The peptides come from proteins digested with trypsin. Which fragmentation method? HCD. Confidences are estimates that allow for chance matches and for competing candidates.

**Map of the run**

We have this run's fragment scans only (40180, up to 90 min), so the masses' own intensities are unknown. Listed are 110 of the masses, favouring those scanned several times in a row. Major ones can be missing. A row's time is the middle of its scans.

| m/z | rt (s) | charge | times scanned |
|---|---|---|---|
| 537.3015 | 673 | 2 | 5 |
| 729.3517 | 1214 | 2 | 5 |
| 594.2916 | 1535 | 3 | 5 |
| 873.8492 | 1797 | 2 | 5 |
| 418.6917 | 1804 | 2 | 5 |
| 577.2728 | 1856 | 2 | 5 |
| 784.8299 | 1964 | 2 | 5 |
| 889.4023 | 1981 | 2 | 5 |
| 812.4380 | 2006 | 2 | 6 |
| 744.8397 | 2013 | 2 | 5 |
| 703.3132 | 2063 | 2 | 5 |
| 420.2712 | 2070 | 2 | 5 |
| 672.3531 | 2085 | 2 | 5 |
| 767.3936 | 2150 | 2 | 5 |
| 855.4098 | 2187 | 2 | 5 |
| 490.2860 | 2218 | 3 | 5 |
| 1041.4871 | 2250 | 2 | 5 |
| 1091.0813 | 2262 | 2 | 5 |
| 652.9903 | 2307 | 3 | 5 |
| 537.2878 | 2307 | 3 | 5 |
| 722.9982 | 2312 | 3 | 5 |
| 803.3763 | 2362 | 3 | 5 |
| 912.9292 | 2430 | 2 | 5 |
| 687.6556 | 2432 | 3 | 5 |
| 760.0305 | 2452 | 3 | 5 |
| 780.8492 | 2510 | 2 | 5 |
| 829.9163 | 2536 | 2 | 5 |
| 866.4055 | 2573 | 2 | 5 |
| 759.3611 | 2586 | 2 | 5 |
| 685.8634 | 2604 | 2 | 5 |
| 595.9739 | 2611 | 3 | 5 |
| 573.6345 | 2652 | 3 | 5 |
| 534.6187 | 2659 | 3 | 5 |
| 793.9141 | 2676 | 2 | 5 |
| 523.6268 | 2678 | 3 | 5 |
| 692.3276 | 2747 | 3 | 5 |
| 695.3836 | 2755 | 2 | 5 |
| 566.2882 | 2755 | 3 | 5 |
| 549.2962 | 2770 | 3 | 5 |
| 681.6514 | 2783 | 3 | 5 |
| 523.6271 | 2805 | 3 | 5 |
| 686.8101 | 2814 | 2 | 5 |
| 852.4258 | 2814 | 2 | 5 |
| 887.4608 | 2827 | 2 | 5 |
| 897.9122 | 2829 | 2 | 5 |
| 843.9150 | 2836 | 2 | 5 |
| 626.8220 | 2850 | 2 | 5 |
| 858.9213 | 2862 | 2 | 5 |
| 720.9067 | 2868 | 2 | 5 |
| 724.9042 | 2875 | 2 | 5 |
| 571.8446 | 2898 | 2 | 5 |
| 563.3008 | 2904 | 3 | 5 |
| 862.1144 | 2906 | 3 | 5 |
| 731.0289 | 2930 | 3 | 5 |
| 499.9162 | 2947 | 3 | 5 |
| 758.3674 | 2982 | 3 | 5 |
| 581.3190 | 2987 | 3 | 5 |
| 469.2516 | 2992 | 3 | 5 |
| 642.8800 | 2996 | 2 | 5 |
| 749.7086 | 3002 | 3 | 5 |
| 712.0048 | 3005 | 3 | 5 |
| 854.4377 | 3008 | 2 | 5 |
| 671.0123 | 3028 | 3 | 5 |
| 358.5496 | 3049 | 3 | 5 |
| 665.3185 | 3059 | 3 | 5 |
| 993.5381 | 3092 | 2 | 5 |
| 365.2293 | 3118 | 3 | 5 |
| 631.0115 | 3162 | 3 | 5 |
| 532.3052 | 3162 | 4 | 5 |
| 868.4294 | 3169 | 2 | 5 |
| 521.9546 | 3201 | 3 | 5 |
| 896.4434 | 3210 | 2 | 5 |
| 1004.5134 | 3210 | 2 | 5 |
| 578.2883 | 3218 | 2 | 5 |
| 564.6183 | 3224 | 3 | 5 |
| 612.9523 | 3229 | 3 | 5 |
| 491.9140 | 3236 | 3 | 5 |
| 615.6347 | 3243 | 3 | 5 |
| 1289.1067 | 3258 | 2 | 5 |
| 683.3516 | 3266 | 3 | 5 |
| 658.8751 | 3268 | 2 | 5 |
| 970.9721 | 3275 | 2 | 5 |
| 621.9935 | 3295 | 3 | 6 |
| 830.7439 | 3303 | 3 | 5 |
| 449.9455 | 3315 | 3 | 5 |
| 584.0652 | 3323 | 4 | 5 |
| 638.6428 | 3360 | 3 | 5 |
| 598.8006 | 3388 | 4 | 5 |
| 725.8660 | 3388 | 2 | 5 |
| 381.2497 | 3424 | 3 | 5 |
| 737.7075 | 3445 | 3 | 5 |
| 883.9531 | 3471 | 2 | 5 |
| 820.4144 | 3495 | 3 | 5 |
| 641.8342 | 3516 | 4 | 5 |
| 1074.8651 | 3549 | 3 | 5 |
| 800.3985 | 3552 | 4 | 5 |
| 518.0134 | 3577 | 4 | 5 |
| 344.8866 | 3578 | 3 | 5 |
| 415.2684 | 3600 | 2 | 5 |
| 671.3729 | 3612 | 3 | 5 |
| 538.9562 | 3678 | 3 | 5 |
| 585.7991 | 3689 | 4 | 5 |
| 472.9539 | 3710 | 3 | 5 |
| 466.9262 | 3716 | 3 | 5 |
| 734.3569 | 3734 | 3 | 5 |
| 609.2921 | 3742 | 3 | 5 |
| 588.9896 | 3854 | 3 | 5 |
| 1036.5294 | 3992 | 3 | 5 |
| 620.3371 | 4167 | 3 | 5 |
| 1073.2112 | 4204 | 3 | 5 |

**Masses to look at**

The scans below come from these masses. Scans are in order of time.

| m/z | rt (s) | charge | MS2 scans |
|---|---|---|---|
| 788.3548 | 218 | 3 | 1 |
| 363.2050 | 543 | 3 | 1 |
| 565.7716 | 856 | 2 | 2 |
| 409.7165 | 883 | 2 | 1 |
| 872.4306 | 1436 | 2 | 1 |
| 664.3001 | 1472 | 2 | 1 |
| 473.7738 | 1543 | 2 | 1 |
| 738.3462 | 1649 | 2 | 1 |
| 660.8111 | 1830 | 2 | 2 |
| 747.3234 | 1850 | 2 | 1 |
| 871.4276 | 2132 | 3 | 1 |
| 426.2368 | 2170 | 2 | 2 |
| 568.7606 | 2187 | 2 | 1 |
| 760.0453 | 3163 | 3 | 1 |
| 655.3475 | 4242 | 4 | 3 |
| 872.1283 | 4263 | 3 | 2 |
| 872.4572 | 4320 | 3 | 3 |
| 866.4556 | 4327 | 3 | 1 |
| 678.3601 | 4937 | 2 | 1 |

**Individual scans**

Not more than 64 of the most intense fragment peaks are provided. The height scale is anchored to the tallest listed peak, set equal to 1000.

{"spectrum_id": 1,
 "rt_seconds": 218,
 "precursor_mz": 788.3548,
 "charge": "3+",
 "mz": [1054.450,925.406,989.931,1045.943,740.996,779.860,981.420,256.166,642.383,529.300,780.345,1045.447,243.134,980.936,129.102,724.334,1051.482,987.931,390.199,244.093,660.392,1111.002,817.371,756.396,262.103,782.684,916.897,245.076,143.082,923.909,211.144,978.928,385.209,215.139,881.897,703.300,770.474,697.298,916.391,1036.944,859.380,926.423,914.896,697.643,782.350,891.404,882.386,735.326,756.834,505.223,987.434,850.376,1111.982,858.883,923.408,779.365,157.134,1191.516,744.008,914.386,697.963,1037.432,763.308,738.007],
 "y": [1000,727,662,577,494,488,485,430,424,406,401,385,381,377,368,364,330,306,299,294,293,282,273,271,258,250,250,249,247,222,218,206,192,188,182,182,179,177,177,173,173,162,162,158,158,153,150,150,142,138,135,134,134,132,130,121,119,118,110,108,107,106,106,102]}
Ion assignments: -
Match: unassigned

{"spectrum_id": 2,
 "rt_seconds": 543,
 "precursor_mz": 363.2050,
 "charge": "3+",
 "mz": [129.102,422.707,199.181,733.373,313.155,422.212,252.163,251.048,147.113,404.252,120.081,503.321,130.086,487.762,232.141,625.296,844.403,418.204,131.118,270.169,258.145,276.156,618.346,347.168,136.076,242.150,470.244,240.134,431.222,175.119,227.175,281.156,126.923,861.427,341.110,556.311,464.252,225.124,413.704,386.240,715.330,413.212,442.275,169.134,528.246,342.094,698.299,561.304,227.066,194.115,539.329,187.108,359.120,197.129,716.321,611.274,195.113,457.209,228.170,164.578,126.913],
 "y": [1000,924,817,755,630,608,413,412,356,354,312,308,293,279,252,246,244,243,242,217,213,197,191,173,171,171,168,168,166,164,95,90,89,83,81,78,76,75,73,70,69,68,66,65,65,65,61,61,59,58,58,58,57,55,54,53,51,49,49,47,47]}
Ion assignments: 147.113 is y_1, 276.156 is y_2, 404.252 is y_3, 503.321 is y_4, 252.163 is y_4 2+, 618.346 is y_5, 733.373 is y_6, 861.427 is y_7, 431.222 is y_7 2+, 487.762 is y_8 2+, 227.175 is b_2, 129.102 is y_1-H2O, 130.086 is y_1-NH3, 258.145 is y_2-H2O, 386.240 is y_3-H2O, 194.115 is y_3-NH3 2+, 844.403 is y_7-NH3, 422.212 is y_7-H2O 2+, 422.707 is y_7-NH3 2+, 199.181 is a_2, 228.170 is internal VK, 242.150 is internal LQ, 359.120 is internal QDD
Match: LLQDDVKEK
Probability: 99%

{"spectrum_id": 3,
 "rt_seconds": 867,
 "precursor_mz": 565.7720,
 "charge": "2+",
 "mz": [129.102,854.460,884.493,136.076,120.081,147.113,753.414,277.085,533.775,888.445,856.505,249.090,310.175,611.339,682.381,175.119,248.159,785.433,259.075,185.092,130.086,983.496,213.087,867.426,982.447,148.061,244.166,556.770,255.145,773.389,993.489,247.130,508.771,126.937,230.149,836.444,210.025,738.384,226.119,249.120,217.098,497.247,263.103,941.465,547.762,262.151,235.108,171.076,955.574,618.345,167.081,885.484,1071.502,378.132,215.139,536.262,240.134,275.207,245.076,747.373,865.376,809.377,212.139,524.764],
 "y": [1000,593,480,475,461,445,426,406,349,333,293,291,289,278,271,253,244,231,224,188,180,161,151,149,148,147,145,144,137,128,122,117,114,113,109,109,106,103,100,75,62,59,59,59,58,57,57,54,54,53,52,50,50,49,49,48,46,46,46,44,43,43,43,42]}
Ion assignments: 147.113 is y_1, 310.175 is y_2, 611.339 is y_5, 682.381 is y_6, 753.414 is y_7, 854.460 is y_8, 983.496 is y_9, 277.085 is b_2, 378.132 is b_3, 129.102 is y_1-H2O, 130.086 is y_1-NH3, 836.444 is y_8-H2O, 213.087 is b_2-CH4SO, 259.075 is b_2-H2O, 249.090 is a_2, 533.775 is parent-CH4SO 2+, 556.770 is parent-H2O 2+, 136.076 is imm(Y)
Match: M(ox)ETAASTLYK
Probability: 99%

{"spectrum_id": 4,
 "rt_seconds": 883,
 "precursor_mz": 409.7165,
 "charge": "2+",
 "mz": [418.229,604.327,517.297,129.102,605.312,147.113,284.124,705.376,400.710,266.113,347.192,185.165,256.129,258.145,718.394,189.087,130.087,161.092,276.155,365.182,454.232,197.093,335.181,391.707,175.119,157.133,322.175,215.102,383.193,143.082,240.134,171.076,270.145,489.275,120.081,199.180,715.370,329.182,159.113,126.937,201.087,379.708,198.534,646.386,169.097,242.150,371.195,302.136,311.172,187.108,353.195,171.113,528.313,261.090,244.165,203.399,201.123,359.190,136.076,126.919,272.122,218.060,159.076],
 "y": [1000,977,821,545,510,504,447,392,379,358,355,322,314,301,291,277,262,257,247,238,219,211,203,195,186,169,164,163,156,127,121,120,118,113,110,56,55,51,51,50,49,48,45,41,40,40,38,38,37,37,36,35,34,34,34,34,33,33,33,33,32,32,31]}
Ion assignments: 147.113 is y_1, 276.155 is y_2, 347.192 is y_3, 418.229 is y_4, 517.297 is y_5, 604.327 is y_6, 705.376 is y_7, 353.195 is y_7 2+, 215.102 is b_2, 302.136 is b_3, 129.102 is y_1-H2O, 130.087 is y_1-NH3, 258.145 is y_2-H2O, 329.182 is y_3-H2O, 197.093 is b_2-H2O, 284.124 is b_3-H2O, 383.193 is b_4-H2O, 454.232 is b_5-H2O, 187.108 is a_2, 400.710 is parent-H2O 2+, 143.082 is internal AA, 161.092 is internal TS-CO, 171.076 is internal TS-H2O, 171.113 is internal VA, 189.087 is internal TS, 201.087 is internal AE, 242.150 is internal VAA, 272.122 is internal AAE, 359.190 is internal TSVA, 371.195 is internal VAAE
Match: (ac)-ATSVAAEK
Probability: 99%

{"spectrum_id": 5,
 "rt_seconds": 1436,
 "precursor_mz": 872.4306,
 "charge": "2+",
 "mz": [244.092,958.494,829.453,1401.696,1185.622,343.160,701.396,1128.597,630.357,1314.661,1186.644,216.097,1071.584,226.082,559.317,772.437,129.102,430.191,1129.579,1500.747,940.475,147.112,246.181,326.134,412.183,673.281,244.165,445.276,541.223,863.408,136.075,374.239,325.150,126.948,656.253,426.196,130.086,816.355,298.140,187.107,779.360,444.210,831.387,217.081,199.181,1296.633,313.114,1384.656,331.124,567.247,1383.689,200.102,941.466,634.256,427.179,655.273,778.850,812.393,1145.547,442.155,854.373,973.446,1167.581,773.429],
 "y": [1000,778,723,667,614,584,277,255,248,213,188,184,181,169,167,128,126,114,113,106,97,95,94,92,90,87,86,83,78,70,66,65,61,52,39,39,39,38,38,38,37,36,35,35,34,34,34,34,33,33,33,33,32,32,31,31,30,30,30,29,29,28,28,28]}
Ion assignments: 147.112 is y_1, 246.181 is y_2, 374.239 is y_3, 445.276 is y_4, 559.317 is y_5, 630.357 is y_6, 701.396 is y_7, 772.437 is y_8, 829.453 is y_9, 958.494 is y_10, 1071.584 is y_11, 1128.597 is y_12, 1185.622 is y_13, 1314.661 is y_14, 1401.696 is y_15, 244.092 is b_2, 343.160 is b_3, 430.191 is b_4, 673.281 is b_7, 129.102 is y_1-H2O, 130.086 is y_1-NH3, 940.475 is y_10-H2O, 941.466 is y_10-NH3, 1383.689 is y_15-H2O, 1384.656 is y_15-NH3, 226.082 is b_2-H2O, 325.150 is b_3-H2O, 326.134 is b_3-NH3, 412.183 is b_4-H2O, 541.223 is b_5-H2O, 655.273 is b_7-H2O, 656.253 is b_7-NH3, 216.097 is a_2, 187.107 is internal VS, 200.102 is internal AQ, 217.081 is internal SE, 331.124 is internal SEGG
Match: NEVSEGGIEGAAANAQVK
Probability: 99%

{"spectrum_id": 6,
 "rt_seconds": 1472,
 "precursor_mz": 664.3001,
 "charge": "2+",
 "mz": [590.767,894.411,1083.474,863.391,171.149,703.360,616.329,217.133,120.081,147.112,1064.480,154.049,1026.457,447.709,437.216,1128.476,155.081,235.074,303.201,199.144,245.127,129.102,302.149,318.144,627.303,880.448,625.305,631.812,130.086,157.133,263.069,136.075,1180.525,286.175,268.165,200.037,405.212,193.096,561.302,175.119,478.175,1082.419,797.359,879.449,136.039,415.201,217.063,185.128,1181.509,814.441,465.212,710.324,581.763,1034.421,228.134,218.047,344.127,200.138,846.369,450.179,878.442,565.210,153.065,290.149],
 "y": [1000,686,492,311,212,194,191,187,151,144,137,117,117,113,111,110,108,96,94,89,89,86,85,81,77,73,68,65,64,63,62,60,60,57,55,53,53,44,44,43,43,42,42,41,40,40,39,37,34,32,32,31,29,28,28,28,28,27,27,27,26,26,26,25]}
Ion assignments: 147.112 is y_1, 303.201 is y_3, 616.329 is y_6, 703.360 is y_7, 863.391 is y_8, 1026.457 is y_9, 1083.474 is y_10, 1180.525 is y_11, 590.767 is y_11 2+, 245.127 is b_2, 302.149 is b_3, 465.212 is b_4, 1082.419 is b_10, 129.102 is y_1-H2O, 130.086 is y_1-NH3, 286.175 is y_3-NH3, 846.369 is y_8-NH3, 581.763 is y_11-H2O 2+, 217.133 is a_2, 437.216 is a_4, 155.081 is internal PG, 318.144 is internal PGY, 478.175 is internal PGYC(cam), 565.210 is internal PGYC(cam)S, 120.081 is imm(F), 136.075 is imm(Y)
Match: FPGYC(cam)SPSEGVK
Probability: 99%

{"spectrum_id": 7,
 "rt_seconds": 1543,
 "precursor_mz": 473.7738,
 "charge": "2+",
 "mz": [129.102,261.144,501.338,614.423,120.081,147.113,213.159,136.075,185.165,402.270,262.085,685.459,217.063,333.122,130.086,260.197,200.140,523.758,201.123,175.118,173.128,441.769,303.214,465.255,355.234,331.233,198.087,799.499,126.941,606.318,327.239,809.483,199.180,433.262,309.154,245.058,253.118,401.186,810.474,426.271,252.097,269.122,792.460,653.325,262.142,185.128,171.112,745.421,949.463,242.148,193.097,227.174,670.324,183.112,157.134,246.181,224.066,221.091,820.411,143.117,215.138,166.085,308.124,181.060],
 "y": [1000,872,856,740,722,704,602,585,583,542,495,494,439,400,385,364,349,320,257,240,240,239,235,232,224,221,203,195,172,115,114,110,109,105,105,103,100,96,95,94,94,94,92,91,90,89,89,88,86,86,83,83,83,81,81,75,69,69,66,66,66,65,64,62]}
Ion assignments: 147.113 is y_1, 260.197 is y_2, 331.233 is y_3, 402.270 is y_4, 501.338 is y_5, 614.423 is y_6, 685.459 is y_7, 799.499 is y_8, 262.085 is b_2, 333.122 is b_3, 129.102 is y_1-H2O, 130.086 is y_1-NH3, 198.087 is b_2-CH4SO, 245.058 is b_2-NH3, 269.122 is b_3-CH4SO, 670.324 is b_7-NH3, 465.255 is parent-NH3 2+, 242.148 is internal VAA, 355.234 is internal ALVA
Match: M(ox)NALVAAIK
Probability: 99%

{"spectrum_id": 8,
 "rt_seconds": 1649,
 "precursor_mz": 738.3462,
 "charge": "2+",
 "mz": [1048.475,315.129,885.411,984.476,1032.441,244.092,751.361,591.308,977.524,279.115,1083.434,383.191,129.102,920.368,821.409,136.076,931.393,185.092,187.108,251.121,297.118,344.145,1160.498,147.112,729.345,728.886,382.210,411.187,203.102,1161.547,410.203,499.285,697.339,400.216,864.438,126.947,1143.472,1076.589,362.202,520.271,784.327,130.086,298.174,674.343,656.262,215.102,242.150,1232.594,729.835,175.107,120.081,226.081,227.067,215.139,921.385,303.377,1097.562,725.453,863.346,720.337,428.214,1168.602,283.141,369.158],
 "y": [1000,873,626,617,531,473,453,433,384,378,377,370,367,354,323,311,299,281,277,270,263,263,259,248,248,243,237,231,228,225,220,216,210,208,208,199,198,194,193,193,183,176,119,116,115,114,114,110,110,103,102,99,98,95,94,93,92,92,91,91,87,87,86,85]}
Ion assignments: 147.112 is y_1, 656.262 is y_5, 784.327 is y_6, 931.393 is y_7, 1032.441 is y_8, 1160.498 is y_9, 203.102 is b_2, 129.102 is y_1-H2O, 130.086 is y_1-NH3, 1143.472 is y_9-NH3, 185.092 is b_2-H2O, 298.174 is b_3-H2O, 674.343 is b_6-H2O, 175.107 is a_2, 729.835 is parent-NH3 2+, 120.081 is imm(F), 136.076 is imm(Y)
Match: TTLQTFQC(cam)YGEK
Probability: 99%

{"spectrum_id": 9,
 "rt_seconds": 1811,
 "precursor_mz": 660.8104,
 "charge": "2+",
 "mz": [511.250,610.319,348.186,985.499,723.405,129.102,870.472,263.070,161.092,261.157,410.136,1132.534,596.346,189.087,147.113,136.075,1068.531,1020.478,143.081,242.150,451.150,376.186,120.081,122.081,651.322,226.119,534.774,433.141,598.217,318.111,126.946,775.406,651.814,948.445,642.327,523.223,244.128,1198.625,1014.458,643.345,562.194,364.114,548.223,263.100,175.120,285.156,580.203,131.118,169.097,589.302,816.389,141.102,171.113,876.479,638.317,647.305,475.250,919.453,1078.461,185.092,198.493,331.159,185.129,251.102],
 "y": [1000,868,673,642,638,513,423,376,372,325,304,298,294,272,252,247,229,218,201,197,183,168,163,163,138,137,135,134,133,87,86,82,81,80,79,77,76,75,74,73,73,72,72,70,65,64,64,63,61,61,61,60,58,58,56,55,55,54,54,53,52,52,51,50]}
Ion assignments: 147.113 is y_1, 261.157 is y_2, 348.186 is y_3, 511.250 is y_4, 610.319 is y_5, 723.405 is y_6, 870.472 is y_7, 985.499 is y_8, 1132.534 is y_9, 189.087 is b_2, 451.150 is b_4, 598.217 is b_5, 129.102 is y_1-H2O, 244.128 is y_2-NH3, 331.159 is y_3-NH3, 1068.531 is y_9-CH4SO, 318.111 is b_3-H2O, 433.141 is b_4-H2O, 580.203 is b_5-H2O, 647.305 is b_6-CH4SO, 161.092 is a_2, 251.102 is internal YS, 263.070 is internal M(ox)D, 263.100 is internal DF, 376.186 is internal DFI, 410.136 is internal M(ox)DF, 523.223 is internal M(ox)DFI, 120.081 is imm(F), 136.075 is imm(Y)
Match: STM(ox)DFIVYSNK
Probability: 99%

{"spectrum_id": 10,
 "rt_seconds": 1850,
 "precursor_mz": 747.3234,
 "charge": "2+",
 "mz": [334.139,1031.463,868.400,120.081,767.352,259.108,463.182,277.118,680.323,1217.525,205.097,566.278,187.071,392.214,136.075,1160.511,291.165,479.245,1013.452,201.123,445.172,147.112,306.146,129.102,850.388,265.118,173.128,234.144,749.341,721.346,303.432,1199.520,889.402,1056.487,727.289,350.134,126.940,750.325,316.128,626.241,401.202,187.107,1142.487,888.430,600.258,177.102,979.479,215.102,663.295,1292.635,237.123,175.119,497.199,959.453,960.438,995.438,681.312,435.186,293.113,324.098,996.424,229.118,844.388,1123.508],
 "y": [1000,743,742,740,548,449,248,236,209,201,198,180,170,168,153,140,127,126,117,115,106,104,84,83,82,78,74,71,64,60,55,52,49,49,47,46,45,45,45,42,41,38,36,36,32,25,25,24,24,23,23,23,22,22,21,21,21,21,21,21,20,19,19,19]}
Ion assignments: 147.112 is y_1, 234.144 is y_2, 291.165 is y_3, 392.214 is y_4, 479.245 is y_5, 566.278 is y_6, 680.323 is y_7, 767.352 is y_8, 868.400 is y_9, 1031.463 is y_10, 1160.511 is y_11, 1217.525 is y_12, 277.118 is b_2, 334.139 is b_3, 463.182 is b_4, 626.241 is b_5, 727.289 is b_6, 129.102 is y_1-H2O, 663.295 is y_7-NH3, 749.341 is y_8-H2O, 750.325 is y_8-NH3, 850.388 is y_9-H2O, 1013.452 is y_10-H2O, 1142.487 is y_11-H2O, 1199.520 is y_12-H2O, 600.258 is y_12-H2O 2+, 259.108 is b_2-H2O, 316.128 is b_3-H2O, 445.172 is b_4-H2O, 306.146 is a_3, 435.186 is a_4, 177.102 is internal FG-CO, 187.071 is internal GE, 205.097 is internal FG, 237.123 is internal YT-CO, 265.118 is internal YT, 293.113 is internal EY, 350.134 is internal GEY, 497.199 is internal FGEY, 120.081 is imm(F), 136.075 is imm(Y)
Match: (ac)-SFGEYTSNSSTGSK
Probability: 99%

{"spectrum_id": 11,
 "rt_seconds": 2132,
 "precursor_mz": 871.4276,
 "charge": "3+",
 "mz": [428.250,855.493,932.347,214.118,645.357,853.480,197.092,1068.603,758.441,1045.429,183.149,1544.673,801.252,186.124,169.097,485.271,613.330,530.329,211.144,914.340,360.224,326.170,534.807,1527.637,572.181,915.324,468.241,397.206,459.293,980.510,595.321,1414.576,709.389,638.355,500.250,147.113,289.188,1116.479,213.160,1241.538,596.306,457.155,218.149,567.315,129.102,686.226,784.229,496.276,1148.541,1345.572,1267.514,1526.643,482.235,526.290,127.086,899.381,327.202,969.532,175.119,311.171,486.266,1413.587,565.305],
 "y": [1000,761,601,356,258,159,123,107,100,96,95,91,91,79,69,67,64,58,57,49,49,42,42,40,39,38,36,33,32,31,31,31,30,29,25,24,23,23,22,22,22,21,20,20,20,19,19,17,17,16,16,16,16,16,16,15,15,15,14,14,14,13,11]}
Ion assignments: -
Match: none found

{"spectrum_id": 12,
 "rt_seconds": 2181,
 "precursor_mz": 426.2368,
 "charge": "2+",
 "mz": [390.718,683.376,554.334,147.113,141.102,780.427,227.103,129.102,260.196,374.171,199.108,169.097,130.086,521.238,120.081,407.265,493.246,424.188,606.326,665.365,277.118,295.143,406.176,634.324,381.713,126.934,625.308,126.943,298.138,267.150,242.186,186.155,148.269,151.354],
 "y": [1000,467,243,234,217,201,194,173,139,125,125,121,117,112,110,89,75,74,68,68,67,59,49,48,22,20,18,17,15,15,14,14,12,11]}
Ion assignments: 147.113 is y_1, 260.196 is y_2, 407.265 is y_3, 554.334 is y_4, 683.376 is y_5, 780.427 is y_6, 390.718 is y_6 2+, 169.097 is b_2, 298.138 is b_3, 129.102 is y_1-H2O, 130.086 is y_1-NH3, 242.186 is y_2-H2O, 665.365 is y_5-H2O, 381.713 is y_6-H2O 2+, 141.102 is a_2, 199.108 is internal PE-CO, 227.103 is internal PE, 267.150 is internal FF-CO, 277.118 is internal EF, 295.143 is internal FF, 374.171 is internal PEF, 406.176 is internal EFF-H2O, 424.188 is internal EFF, 521.238 is internal PEFF, 634.324 is internal PEFFL, 120.081 is imm(F)
Match: APEFFLK
Probability: 95%

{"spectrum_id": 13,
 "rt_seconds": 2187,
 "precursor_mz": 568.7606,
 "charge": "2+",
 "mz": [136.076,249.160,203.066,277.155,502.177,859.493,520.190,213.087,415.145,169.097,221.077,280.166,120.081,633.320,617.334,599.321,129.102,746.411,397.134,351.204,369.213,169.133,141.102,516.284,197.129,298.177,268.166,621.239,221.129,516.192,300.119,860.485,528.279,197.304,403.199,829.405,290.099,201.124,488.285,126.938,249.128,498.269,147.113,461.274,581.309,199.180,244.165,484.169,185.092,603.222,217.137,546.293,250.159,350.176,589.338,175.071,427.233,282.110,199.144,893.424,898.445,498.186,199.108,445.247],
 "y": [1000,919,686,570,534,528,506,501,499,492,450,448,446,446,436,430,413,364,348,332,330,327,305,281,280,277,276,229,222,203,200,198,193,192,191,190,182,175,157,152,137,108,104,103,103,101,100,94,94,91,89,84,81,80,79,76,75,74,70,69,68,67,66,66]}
Ion assignments: 221.077 is y_2, 520.190 is y_5, 621.239 is y_6, 169.097 is b_2, 268.166 is b_3, 369.213 is b_4, 516.284 is b_5, 617.334 is b_6, 829.405 is b_8, 203.066 is y_2-H2O, 290.099 is y_3-H2O, 502.177 is y_5-H2O, 603.222 is y_6-H2O, 250.159 is b_3-H2O, 351.204 is b_4-H2O, 498.269 is b_5-H2O, 599.321 is b_6-H2O, 141.102 is a_2, 488.285 is a_5, 589.338 is a_6, 280.166 is internal PVT-H2O, 282.110 is internal PDS-H2O, 298.177 is internal PVT, 300.119 is internal PDS, 415.145 is internal PDSD, 445.247 is internal PVTF, 546.293 is internal PVTFT, 120.081 is imm(F)
Match: APVTFTPDSDS
Probability: 99%

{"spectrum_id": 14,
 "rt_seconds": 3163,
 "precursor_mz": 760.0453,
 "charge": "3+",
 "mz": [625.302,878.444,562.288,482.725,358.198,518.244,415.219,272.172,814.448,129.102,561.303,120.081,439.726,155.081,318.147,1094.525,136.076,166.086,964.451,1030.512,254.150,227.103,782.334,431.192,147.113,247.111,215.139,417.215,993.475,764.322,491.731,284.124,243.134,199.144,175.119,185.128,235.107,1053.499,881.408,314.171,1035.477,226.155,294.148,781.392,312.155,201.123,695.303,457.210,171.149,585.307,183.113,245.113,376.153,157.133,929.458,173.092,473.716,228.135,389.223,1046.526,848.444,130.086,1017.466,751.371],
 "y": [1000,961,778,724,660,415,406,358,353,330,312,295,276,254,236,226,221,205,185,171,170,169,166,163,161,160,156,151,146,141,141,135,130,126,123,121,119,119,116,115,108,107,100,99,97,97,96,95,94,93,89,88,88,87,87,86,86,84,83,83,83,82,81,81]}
Ion assignments: -
Match: unidentified

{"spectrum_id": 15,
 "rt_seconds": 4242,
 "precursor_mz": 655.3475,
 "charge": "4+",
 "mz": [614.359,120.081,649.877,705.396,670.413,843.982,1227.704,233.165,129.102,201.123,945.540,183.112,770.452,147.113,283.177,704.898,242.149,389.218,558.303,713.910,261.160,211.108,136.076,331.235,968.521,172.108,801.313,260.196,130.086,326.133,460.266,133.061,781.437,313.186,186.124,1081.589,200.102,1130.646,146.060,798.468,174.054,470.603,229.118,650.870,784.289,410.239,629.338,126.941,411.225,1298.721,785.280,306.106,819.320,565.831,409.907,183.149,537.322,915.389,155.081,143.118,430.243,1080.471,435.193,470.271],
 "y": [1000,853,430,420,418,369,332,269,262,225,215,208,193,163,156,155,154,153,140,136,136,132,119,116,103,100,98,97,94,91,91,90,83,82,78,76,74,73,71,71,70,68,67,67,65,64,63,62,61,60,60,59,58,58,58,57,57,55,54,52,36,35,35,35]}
Ion assignments: 147.113 is y_1, 260.196 is y_2, 331.235 is y_3, 670.413 is y_6, 798.468 is y_7, 945.540 is y_8, 537.322 is y_9 2+, 1130.646 is y_10, 565.831 is y_10 2+, 1227.704 is y_11, 614.359 is y_11 2+, 409.907 is y_11 3+, 649.877 is y_12 2+, 713.910 is y_13 2+, 770.452 is y_14 2+, 843.982 is y_15 2+, 229.118 is b_2, 819.320 is b_7, 129.102 is y_1-H2O, 130.086 is y_1-NH3, 781.437 is y_7-NH3, 704.898 is y_13-H2O 2+, 705.396 is y_13-NH3 2+, 211.108 is b_2-H2O, 326.133 is b_3-H2O, 801.313 is b_7-H2O, 915.389 is b_8-NH3, 201.123 is a_2, 155.081 is internal PG, 172.108 is internal QA-CO, 186.124 is internal GK, 200.102 is internal QA, 233.165 is internal IF-CO, 242.149 is internal LQ, 261.160 is internal IF, 283.177 is internal PGK, 306.106 is internal DW(kyn), 313.186 is internal LQA, 389.218 is internal FLQ, 410.239 is internal LQAP, 411.225 is internal PLEA, 430.243 is internal PGKF, 558.303 is internal PGKFQ, 120.081 is imm(F)
Match: EVDW(kyn)NNGIFLQAPGKFQPLEALK
Probability: 85%

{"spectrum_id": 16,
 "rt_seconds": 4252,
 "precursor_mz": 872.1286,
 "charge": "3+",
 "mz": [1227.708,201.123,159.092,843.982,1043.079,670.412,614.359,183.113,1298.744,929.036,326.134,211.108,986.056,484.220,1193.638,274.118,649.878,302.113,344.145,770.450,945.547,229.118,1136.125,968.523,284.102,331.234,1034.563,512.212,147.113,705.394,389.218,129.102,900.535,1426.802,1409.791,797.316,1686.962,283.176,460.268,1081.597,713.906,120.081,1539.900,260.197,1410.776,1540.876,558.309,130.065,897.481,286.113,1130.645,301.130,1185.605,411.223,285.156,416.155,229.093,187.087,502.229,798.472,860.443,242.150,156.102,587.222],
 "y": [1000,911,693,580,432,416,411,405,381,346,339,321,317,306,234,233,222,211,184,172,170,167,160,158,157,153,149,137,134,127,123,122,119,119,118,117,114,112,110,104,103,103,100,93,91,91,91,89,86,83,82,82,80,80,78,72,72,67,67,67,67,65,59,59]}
Relative to scan 15, the neutral mass is about 4.00 Da lighter. The peaks in common include scan 15's y_7, y_8, y_11, y_11 2+, y_12 2+, y_13 2+, y_14 2+ and y_15 2+.
Ion assignments: 147.113 is y_1, 260.197 is y_2, 331.234 is y_3, 670.412 is y_6, 798.472 is y_7, 945.547 is y_8, 1227.708 is y_11, 614.359 is y_11 2+, 1298.744 is y_12, 649.878 is y_12 2+, 1426.802 is y_13, 713.906 is y_13 2+, 1539.900 is y_14, 770.450 is y_14 2+, 1686.962 is y_15, 843.982 is y_15 2+, 929.036 is y_17 2+, 986.056 is y_18 2+, 1043.079 is y_19 2+, 1136.125 is y_20 2+, 1193.638 is y_21 2+, 229.118 is b_2, 344.145 is b_3, 129.102 is y_1-H2O, 1409.791 is y_13-NH3, 705.394 is y_13-NH3 2+, 1034.563 is y_19-NH3 2+, 211.108 is b_2-H2O, 326.134 is b_3-H2O, 512.212 is b_4-H2O, 797.316 is b_7-H2O, 201.123 is a_2, 229.093 is internal NN, 242.150 is internal LQ, 274.118 is internal DW-CO, 283.176 is internal PGK, 285.156 is internal NGI, 286.113 is internal NNG, 301.130 is internal WN, 302.113 is internal DW, 389.218 is internal FLQ, 411.223 is internal PLEA, 416.155 is internal DWN, 120.081 is imm(F), 159.092 is imm(W)
Match: EVDWNNGIFLQAPGKFQPLEALK
Probability: 99%

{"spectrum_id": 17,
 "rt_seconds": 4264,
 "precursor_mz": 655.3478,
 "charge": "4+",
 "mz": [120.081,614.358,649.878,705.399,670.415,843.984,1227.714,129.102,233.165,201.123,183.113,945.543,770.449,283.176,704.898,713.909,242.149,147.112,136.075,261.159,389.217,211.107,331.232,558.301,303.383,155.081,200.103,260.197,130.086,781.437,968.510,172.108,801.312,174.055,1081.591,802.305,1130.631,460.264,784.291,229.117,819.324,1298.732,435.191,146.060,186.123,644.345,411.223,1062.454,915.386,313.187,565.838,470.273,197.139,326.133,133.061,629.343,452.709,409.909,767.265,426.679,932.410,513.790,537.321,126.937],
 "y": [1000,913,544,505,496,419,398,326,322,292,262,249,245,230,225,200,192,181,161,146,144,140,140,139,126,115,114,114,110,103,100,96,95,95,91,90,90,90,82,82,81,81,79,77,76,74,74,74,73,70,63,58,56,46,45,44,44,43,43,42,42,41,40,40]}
The same precursor as scan 15 and at about the same time. The peaks in common include that scan's y_10 2+, y_11, y_11 2+, y_11 3+, y_12 2+, y_13 2+, y_14 2+ and y_15 2+.
Ion assignments: 147.112 is y_1, 260.197 is y_2, 331.232 is y_3, 670.415 is y_6, 945.543 is y_8, 537.321 is y_9 2+, 565.838 is y_10 2+, 1227.714 is y_11, 614.358 is y_11 2+, 409.909 is y_11 3+, 1298.732 is y_12, 649.878 is y_12 2+, 713.909 is y_13 2+, 770.449 is y_14 2+, 843.984 is y_15 2+, 229.117 is b_2, 819.324 is b_7, 932.410 is b_8, 129.102 is y_1-H2O, 130.086 is y_1-NH3, 781.437 is y_7-NH3, 704.898 is y_13-H2O 2+, 705.399 is y_13-NH3 2+, 211.107 is b_2-H2O, 326.133 is b_3-H2O, 801.312 is b_7-H2O, 802.305 is b_7-NH3, 915.386 is b_8-NH3, 1062.454 is b_9-NH3, 201.123 is a_2, 155.081 is internal PG, 172.108 is internal QA-CO, 186.123 is internal GK, 200.103 is internal QA, 233.165 is internal IF-CO, 242.149 is internal LQ, 261.159 is internal IF, 283.176 is internal PGK, 313.187 is internal LQA, 389.217 is internal FLQ, 411.223 is internal PLEA, 558.301 is internal PGKFQ, 120.081 is imm(F)
Match: EVDW(kyn)NNGIFLQAPGKFQPLEALK
Probability: 85%

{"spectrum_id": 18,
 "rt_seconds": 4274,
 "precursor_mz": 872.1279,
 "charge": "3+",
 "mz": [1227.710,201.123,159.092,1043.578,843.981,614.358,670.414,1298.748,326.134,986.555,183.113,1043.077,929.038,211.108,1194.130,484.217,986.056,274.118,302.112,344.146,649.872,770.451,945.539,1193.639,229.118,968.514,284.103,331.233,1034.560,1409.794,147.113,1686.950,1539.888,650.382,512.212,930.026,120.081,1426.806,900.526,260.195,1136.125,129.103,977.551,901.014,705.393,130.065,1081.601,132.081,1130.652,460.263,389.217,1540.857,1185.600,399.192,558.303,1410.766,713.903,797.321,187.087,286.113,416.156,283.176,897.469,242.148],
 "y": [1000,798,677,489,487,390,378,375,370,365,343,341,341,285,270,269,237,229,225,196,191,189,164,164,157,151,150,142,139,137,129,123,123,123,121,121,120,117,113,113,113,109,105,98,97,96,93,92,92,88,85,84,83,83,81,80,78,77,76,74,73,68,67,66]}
Same precursor as scan 16 and at about the same time. The peaks in common include scan 16's y_14 2+, y_15, y_15 2+, y_17 2+, y_18 2+, y_19 2+, y_20 2+ and y_21 2+.
Ion assignments: 147.113 is y_1, 260.195 is y_2, 331.233 is y_3, 670.414 is y_6, 945.539 is y_8, 1130.652 is y_10, 1227.710 is y_11, 614.358 is y_11 2+, 1298.748 is y_12, 649.872 is y_12 2+, 1426.806 is y_13, 713.903 is y_13 2+, 1539.888 is y_14, 770.451 is y_14 2+, 1686.950 is y_15, 843.981 is y_15 2+, 900.526 is y_16 2+, 929.038 is y_17 2+, 986.056 is y_18 2+, 1043.077 is y_19 2+, 1136.125 is y_20 2+, 1193.639 is y_21 2+, 229.118 is b_2, 344.146 is b_3, 129.103 is y_1-H2O, 1409.794 is y_13-NH3, 705.393 is y_13-NH3 2+, 977.551 is y_18-NH3 2+, 1034.560 is y_19-NH3 2+, 211.108 is b_2-H2O, 326.134 is b_3-H2O, 512.212 is b_4-H2O, 797.321 is b_7-H2O, 201.123 is a_2, 242.148 is internal LQ, 274.118 is internal DW-CO, 283.176 is internal PGK, 286.113 is internal NNG, 302.112 is internal DW, 389.217 is internal FLQ, 416.156 is internal DWN, 558.303 is internal PGKFQ, 120.081 is imm(F), 159.092 is imm(W), 986.555 is y_18 2+ iso1, 1043.578 is y_19 2+ iso1
Match: EVDWNNGIFLQAPGKFQPLEALK
Probability: 99%

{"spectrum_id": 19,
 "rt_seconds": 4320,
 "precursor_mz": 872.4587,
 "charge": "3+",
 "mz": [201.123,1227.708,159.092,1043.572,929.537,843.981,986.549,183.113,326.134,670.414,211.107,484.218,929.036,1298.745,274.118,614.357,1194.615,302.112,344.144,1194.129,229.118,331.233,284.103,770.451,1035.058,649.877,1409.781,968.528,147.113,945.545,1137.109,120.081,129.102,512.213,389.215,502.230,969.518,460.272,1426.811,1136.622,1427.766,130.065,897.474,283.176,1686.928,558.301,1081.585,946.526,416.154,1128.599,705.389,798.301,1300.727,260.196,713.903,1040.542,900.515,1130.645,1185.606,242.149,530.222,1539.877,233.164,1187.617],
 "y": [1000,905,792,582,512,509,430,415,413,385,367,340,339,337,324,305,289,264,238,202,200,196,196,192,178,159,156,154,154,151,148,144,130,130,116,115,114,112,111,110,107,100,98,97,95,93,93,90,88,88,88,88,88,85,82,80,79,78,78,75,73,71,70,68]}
Against scan 16, this peptide measures about 0.99 Da heavier. The peaks in common include scan 16's y_12 2+, y_13, y_13 2+, y_14, y_14 2+, y_15, y_15 2+ and y_17 2+. Shifted by that mass, divided by the ion's charge: that scan's y_18 2+ to 986.549, y_19 2+ to 1043.572, y_20 2+ to 1136.622, y_21 2+ to 1194.129.
Ion assignments: 147.113 is y_1, 260.196 is y_2, 331.233 is y_3, 460.272 is y_4, 670.414 is y_6, 945.545 is y_8, 1130.645 is y_10, 1227.708 is y_11, 614.357 is y_11 2+, 1298.745 is y_12, 649.877 is y_12 2+, 1426.811 is y_13, 713.903 is y_13 2+, 1539.877 is y_14, 770.451 is y_14 2+, 1686.928 is y_15, 843.981 is y_15 2+, 900.515 is y_16 2+, 929.036 is y_17 2+, 986.549 is y_18 2+, 1043.572 is y_19 2+, 1136.622 is y_20 2+, 1194.129 is y_21 2+, 229.118 is b_2, 344.144 is b_3, 530.222 is b_4, 129.102 is y_1-H2O, 1409.781 is y_13-NH3, 705.389 is y_13-NH3 2+, 1035.058 is y_19-NH3 2+, 1185.606 is y_21-NH3 2+, 211.107 is b_2-H2O, 326.134 is b_3-H2O, 512.213 is b_4-H2O, 798.301 is b_7-H2O, 201.123 is a_2, 502.230 is a_4, 242.149 is internal LQ, 274.118 is internal DW-CO, 283.176 is internal PGK, 302.112 is internal DW, 389.215 is internal FLQ, 416.154 is internal DWN, 558.301 is internal PGKFQ, 120.081 is imm(F), 159.092 is imm(W), 929.537 is y_17 2+ iso1
Match: EVDWNN(deam)GIFLQAPGKFQPLEALK
Probability: 98%

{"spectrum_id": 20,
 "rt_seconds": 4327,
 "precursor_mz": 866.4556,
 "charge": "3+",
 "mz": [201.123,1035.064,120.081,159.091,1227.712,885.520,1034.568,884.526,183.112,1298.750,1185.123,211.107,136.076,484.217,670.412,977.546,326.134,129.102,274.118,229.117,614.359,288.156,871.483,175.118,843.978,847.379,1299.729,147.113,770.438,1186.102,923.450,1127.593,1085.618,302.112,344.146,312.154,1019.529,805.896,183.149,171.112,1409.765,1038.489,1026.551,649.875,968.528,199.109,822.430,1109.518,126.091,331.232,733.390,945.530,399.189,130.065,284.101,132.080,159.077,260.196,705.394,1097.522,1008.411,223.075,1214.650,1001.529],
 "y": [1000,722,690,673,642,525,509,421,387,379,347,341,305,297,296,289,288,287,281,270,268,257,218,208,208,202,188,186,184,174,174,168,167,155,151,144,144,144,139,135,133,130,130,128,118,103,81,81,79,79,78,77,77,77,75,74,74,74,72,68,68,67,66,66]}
Against scan 18, this peptide measures about 17.02 Da lighter. The peaks in common include that scan's y_6, y_8, y_11, y_11 2+, y_12, y_12 2+, y_14 2+ and y_15 2+. Shifted by that mass, divided by the ion's charge: scan 18's y_18 2+ to 977.546, y_19 2+ to 1034.568, y_20 2+ to 1127.593, y_21 2+ to 1185.123.
Ion assignments: 147.113 is y_1, 260.196 is y_2, 331.232 is y_3, 670.412 is y_6, 945.530 is y_8, 1227.712 is y_11, 614.359 is y_11 2+, 1298.750 is y_12, 649.875 is y_12 2+, 770.438 is y_14 2+, 843.978 is y_15 2+, 977.546 is y_18 2+, 1034.568 is y_19 2+, 1127.593 is y_20 2+, 1185.123 is y_21 2+, 229.117 is b_2, 344.146 is b_3, 129.102 is y_1-H2O, 1409.765 is y_13-NH3, 705.394 is y_13-NH3 2+, 968.528 is y_18-H2O 2+, 211.107 is b_2-H2O, 326.134 is b_3-H2O, 201.123 is a_2, 171.112 is internal GI, 274.118 is internal DW-CO, 302.112 is internal DW, 120.081 is imm(F), 159.091 is imm(W), 1035.064 is y_19 2+ iso1
Match: EVDWNN(-nh3)GIFLQAPGKFQPLEALK
Probability: 60%
Other contenders: EVDWNNGIFLQ(-nh3)APGKFQPLEALK [5%]; EVDWN(-nh3)NGIFLQAPGKFQPLEALK [5%]
These differ only in where the modification sits.

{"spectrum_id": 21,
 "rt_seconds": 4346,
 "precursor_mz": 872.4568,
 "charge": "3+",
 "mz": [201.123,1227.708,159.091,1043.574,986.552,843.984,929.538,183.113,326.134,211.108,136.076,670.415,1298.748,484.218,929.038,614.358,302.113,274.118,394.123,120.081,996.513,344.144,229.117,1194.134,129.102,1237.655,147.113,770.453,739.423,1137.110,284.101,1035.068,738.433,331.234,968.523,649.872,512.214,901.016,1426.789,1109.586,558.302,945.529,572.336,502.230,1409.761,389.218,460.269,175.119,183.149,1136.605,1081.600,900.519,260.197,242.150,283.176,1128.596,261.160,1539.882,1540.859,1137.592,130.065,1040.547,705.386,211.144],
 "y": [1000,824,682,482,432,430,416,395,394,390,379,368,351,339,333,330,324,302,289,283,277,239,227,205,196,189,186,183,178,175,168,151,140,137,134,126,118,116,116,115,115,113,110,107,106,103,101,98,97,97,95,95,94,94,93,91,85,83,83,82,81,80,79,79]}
The same precursor as scan 19 and at about the same time. The peaks in common include that scan's y_14 2+, y_15 2+, y_16 2+, y_17 2+, y_18 2+, y_19 2+, y_20 2+ and y_21 2+.
Ion assignments: 147.113 is y_1, 260.197 is y_2, 331.234 is y_3, 460.269 is y_4, 670.415 is y_6, 945.529 is y_8, 1227.708 is y_11, 614.358 is y_11 2+, 1298.748 is y_12, 649.872 is y_12 2+, 1426.789 is y_13, 1539.882 is y_14, 770.453 is y_14 2+, 843.984 is y_15 2+, 900.519 is y_16 2+, 929.038 is y_17 2+, 986.552 is y_18 2+, 1043.574 is y_19 2+, 1136.605 is y_20 2+, 1194.134 is y_21 2+, 229.117 is b_2, 344.144 is b_3, 129.102 is y_1-H2O, 1409.761 is y_13-NH3, 705.386 is y_13-NH3 2+, 1035.068 is y_19-NH3 2+, 211.108 is b_2-H2O, 326.134 is b_3-H2O, 512.214 is b_4-H2O, 201.123 is a_2, 183.149 is internal PL-CO, 211.144 is internal PL, 242.150 is internal LQ, 261.160 is internal IF, 274.118 is internal DW-CO, 283.176 is internal PGK, 302.113 is internal DW, 389.218 is internal FLQ, 558.302 is internal PGKFQ, 120.081 is imm(F), 159.091 is imm(W), 901.016 is y_16 2+ iso1, 929.538 is y_17 2+ iso1, 1137.110 is y_20 2+ iso1
Match: EVDWNN(deam)GIFLQAPGKFQPLEALK
Probability: 95%

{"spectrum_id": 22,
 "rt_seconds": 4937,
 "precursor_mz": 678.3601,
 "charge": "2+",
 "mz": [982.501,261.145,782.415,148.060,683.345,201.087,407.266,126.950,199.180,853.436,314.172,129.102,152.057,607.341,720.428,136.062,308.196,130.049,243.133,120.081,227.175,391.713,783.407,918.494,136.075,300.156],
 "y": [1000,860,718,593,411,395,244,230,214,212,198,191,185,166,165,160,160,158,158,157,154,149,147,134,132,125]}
Ion assignments: 148.060 is y_1, 261.145 is y_2, 683.345 is b_6, 782.415 is b_7, 982.501 is b_9, 130.049 is y_1-H2O, 243.133 is y_2-H2O, 918.494 is b_9-CH4SO, 199.180 is internal LL-CO, 201.087 is internal AE, 227.175 is internal LL, 300.156 is internal VAE, 308.196 is internal PPL, 314.172 is internal AEL, 407.266 is internal PPLV
Match: LDM(ox)PPLVAELLE
Probability: 99%

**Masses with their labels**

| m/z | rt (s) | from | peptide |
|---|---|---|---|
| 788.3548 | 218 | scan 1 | unknown |
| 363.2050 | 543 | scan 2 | LLQDDVKEK |
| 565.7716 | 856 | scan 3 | M(ox)ETAASTLYK |
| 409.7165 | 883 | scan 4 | (ac)-ATSVAAEK |
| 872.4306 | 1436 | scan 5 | NEVSEGGIEGAAANAQVK |
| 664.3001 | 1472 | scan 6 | FPGYC(cam)SPSEGVK |
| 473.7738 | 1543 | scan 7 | M(ox)NALVAAIK |
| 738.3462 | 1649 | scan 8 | TTLQTFQC(cam)YGEK |
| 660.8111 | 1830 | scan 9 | STM(ox)DFIVYSNK |
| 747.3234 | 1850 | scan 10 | (ac)-SFGEYTSNSSTGSK |
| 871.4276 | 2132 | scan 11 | unknown |
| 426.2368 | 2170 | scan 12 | APEFFLK |
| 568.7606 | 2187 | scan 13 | APVTFTPDSDS |
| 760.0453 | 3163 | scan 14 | unknown |
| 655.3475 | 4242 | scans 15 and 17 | EVDW(kyn)NNGIFLQAPGKFQPLEALK |
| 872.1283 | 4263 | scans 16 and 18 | EVDWNNGIFLQAPGKFQPLEALK |
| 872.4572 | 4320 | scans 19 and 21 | EVDWNN(deam)GIFLQAPGKFQPLEALK |
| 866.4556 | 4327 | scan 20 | EVDWNN(-nh3)GIFLQAPGKFQPLEALK (uncertain) |
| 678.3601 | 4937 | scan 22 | LDM(ox)PPLVAELLE |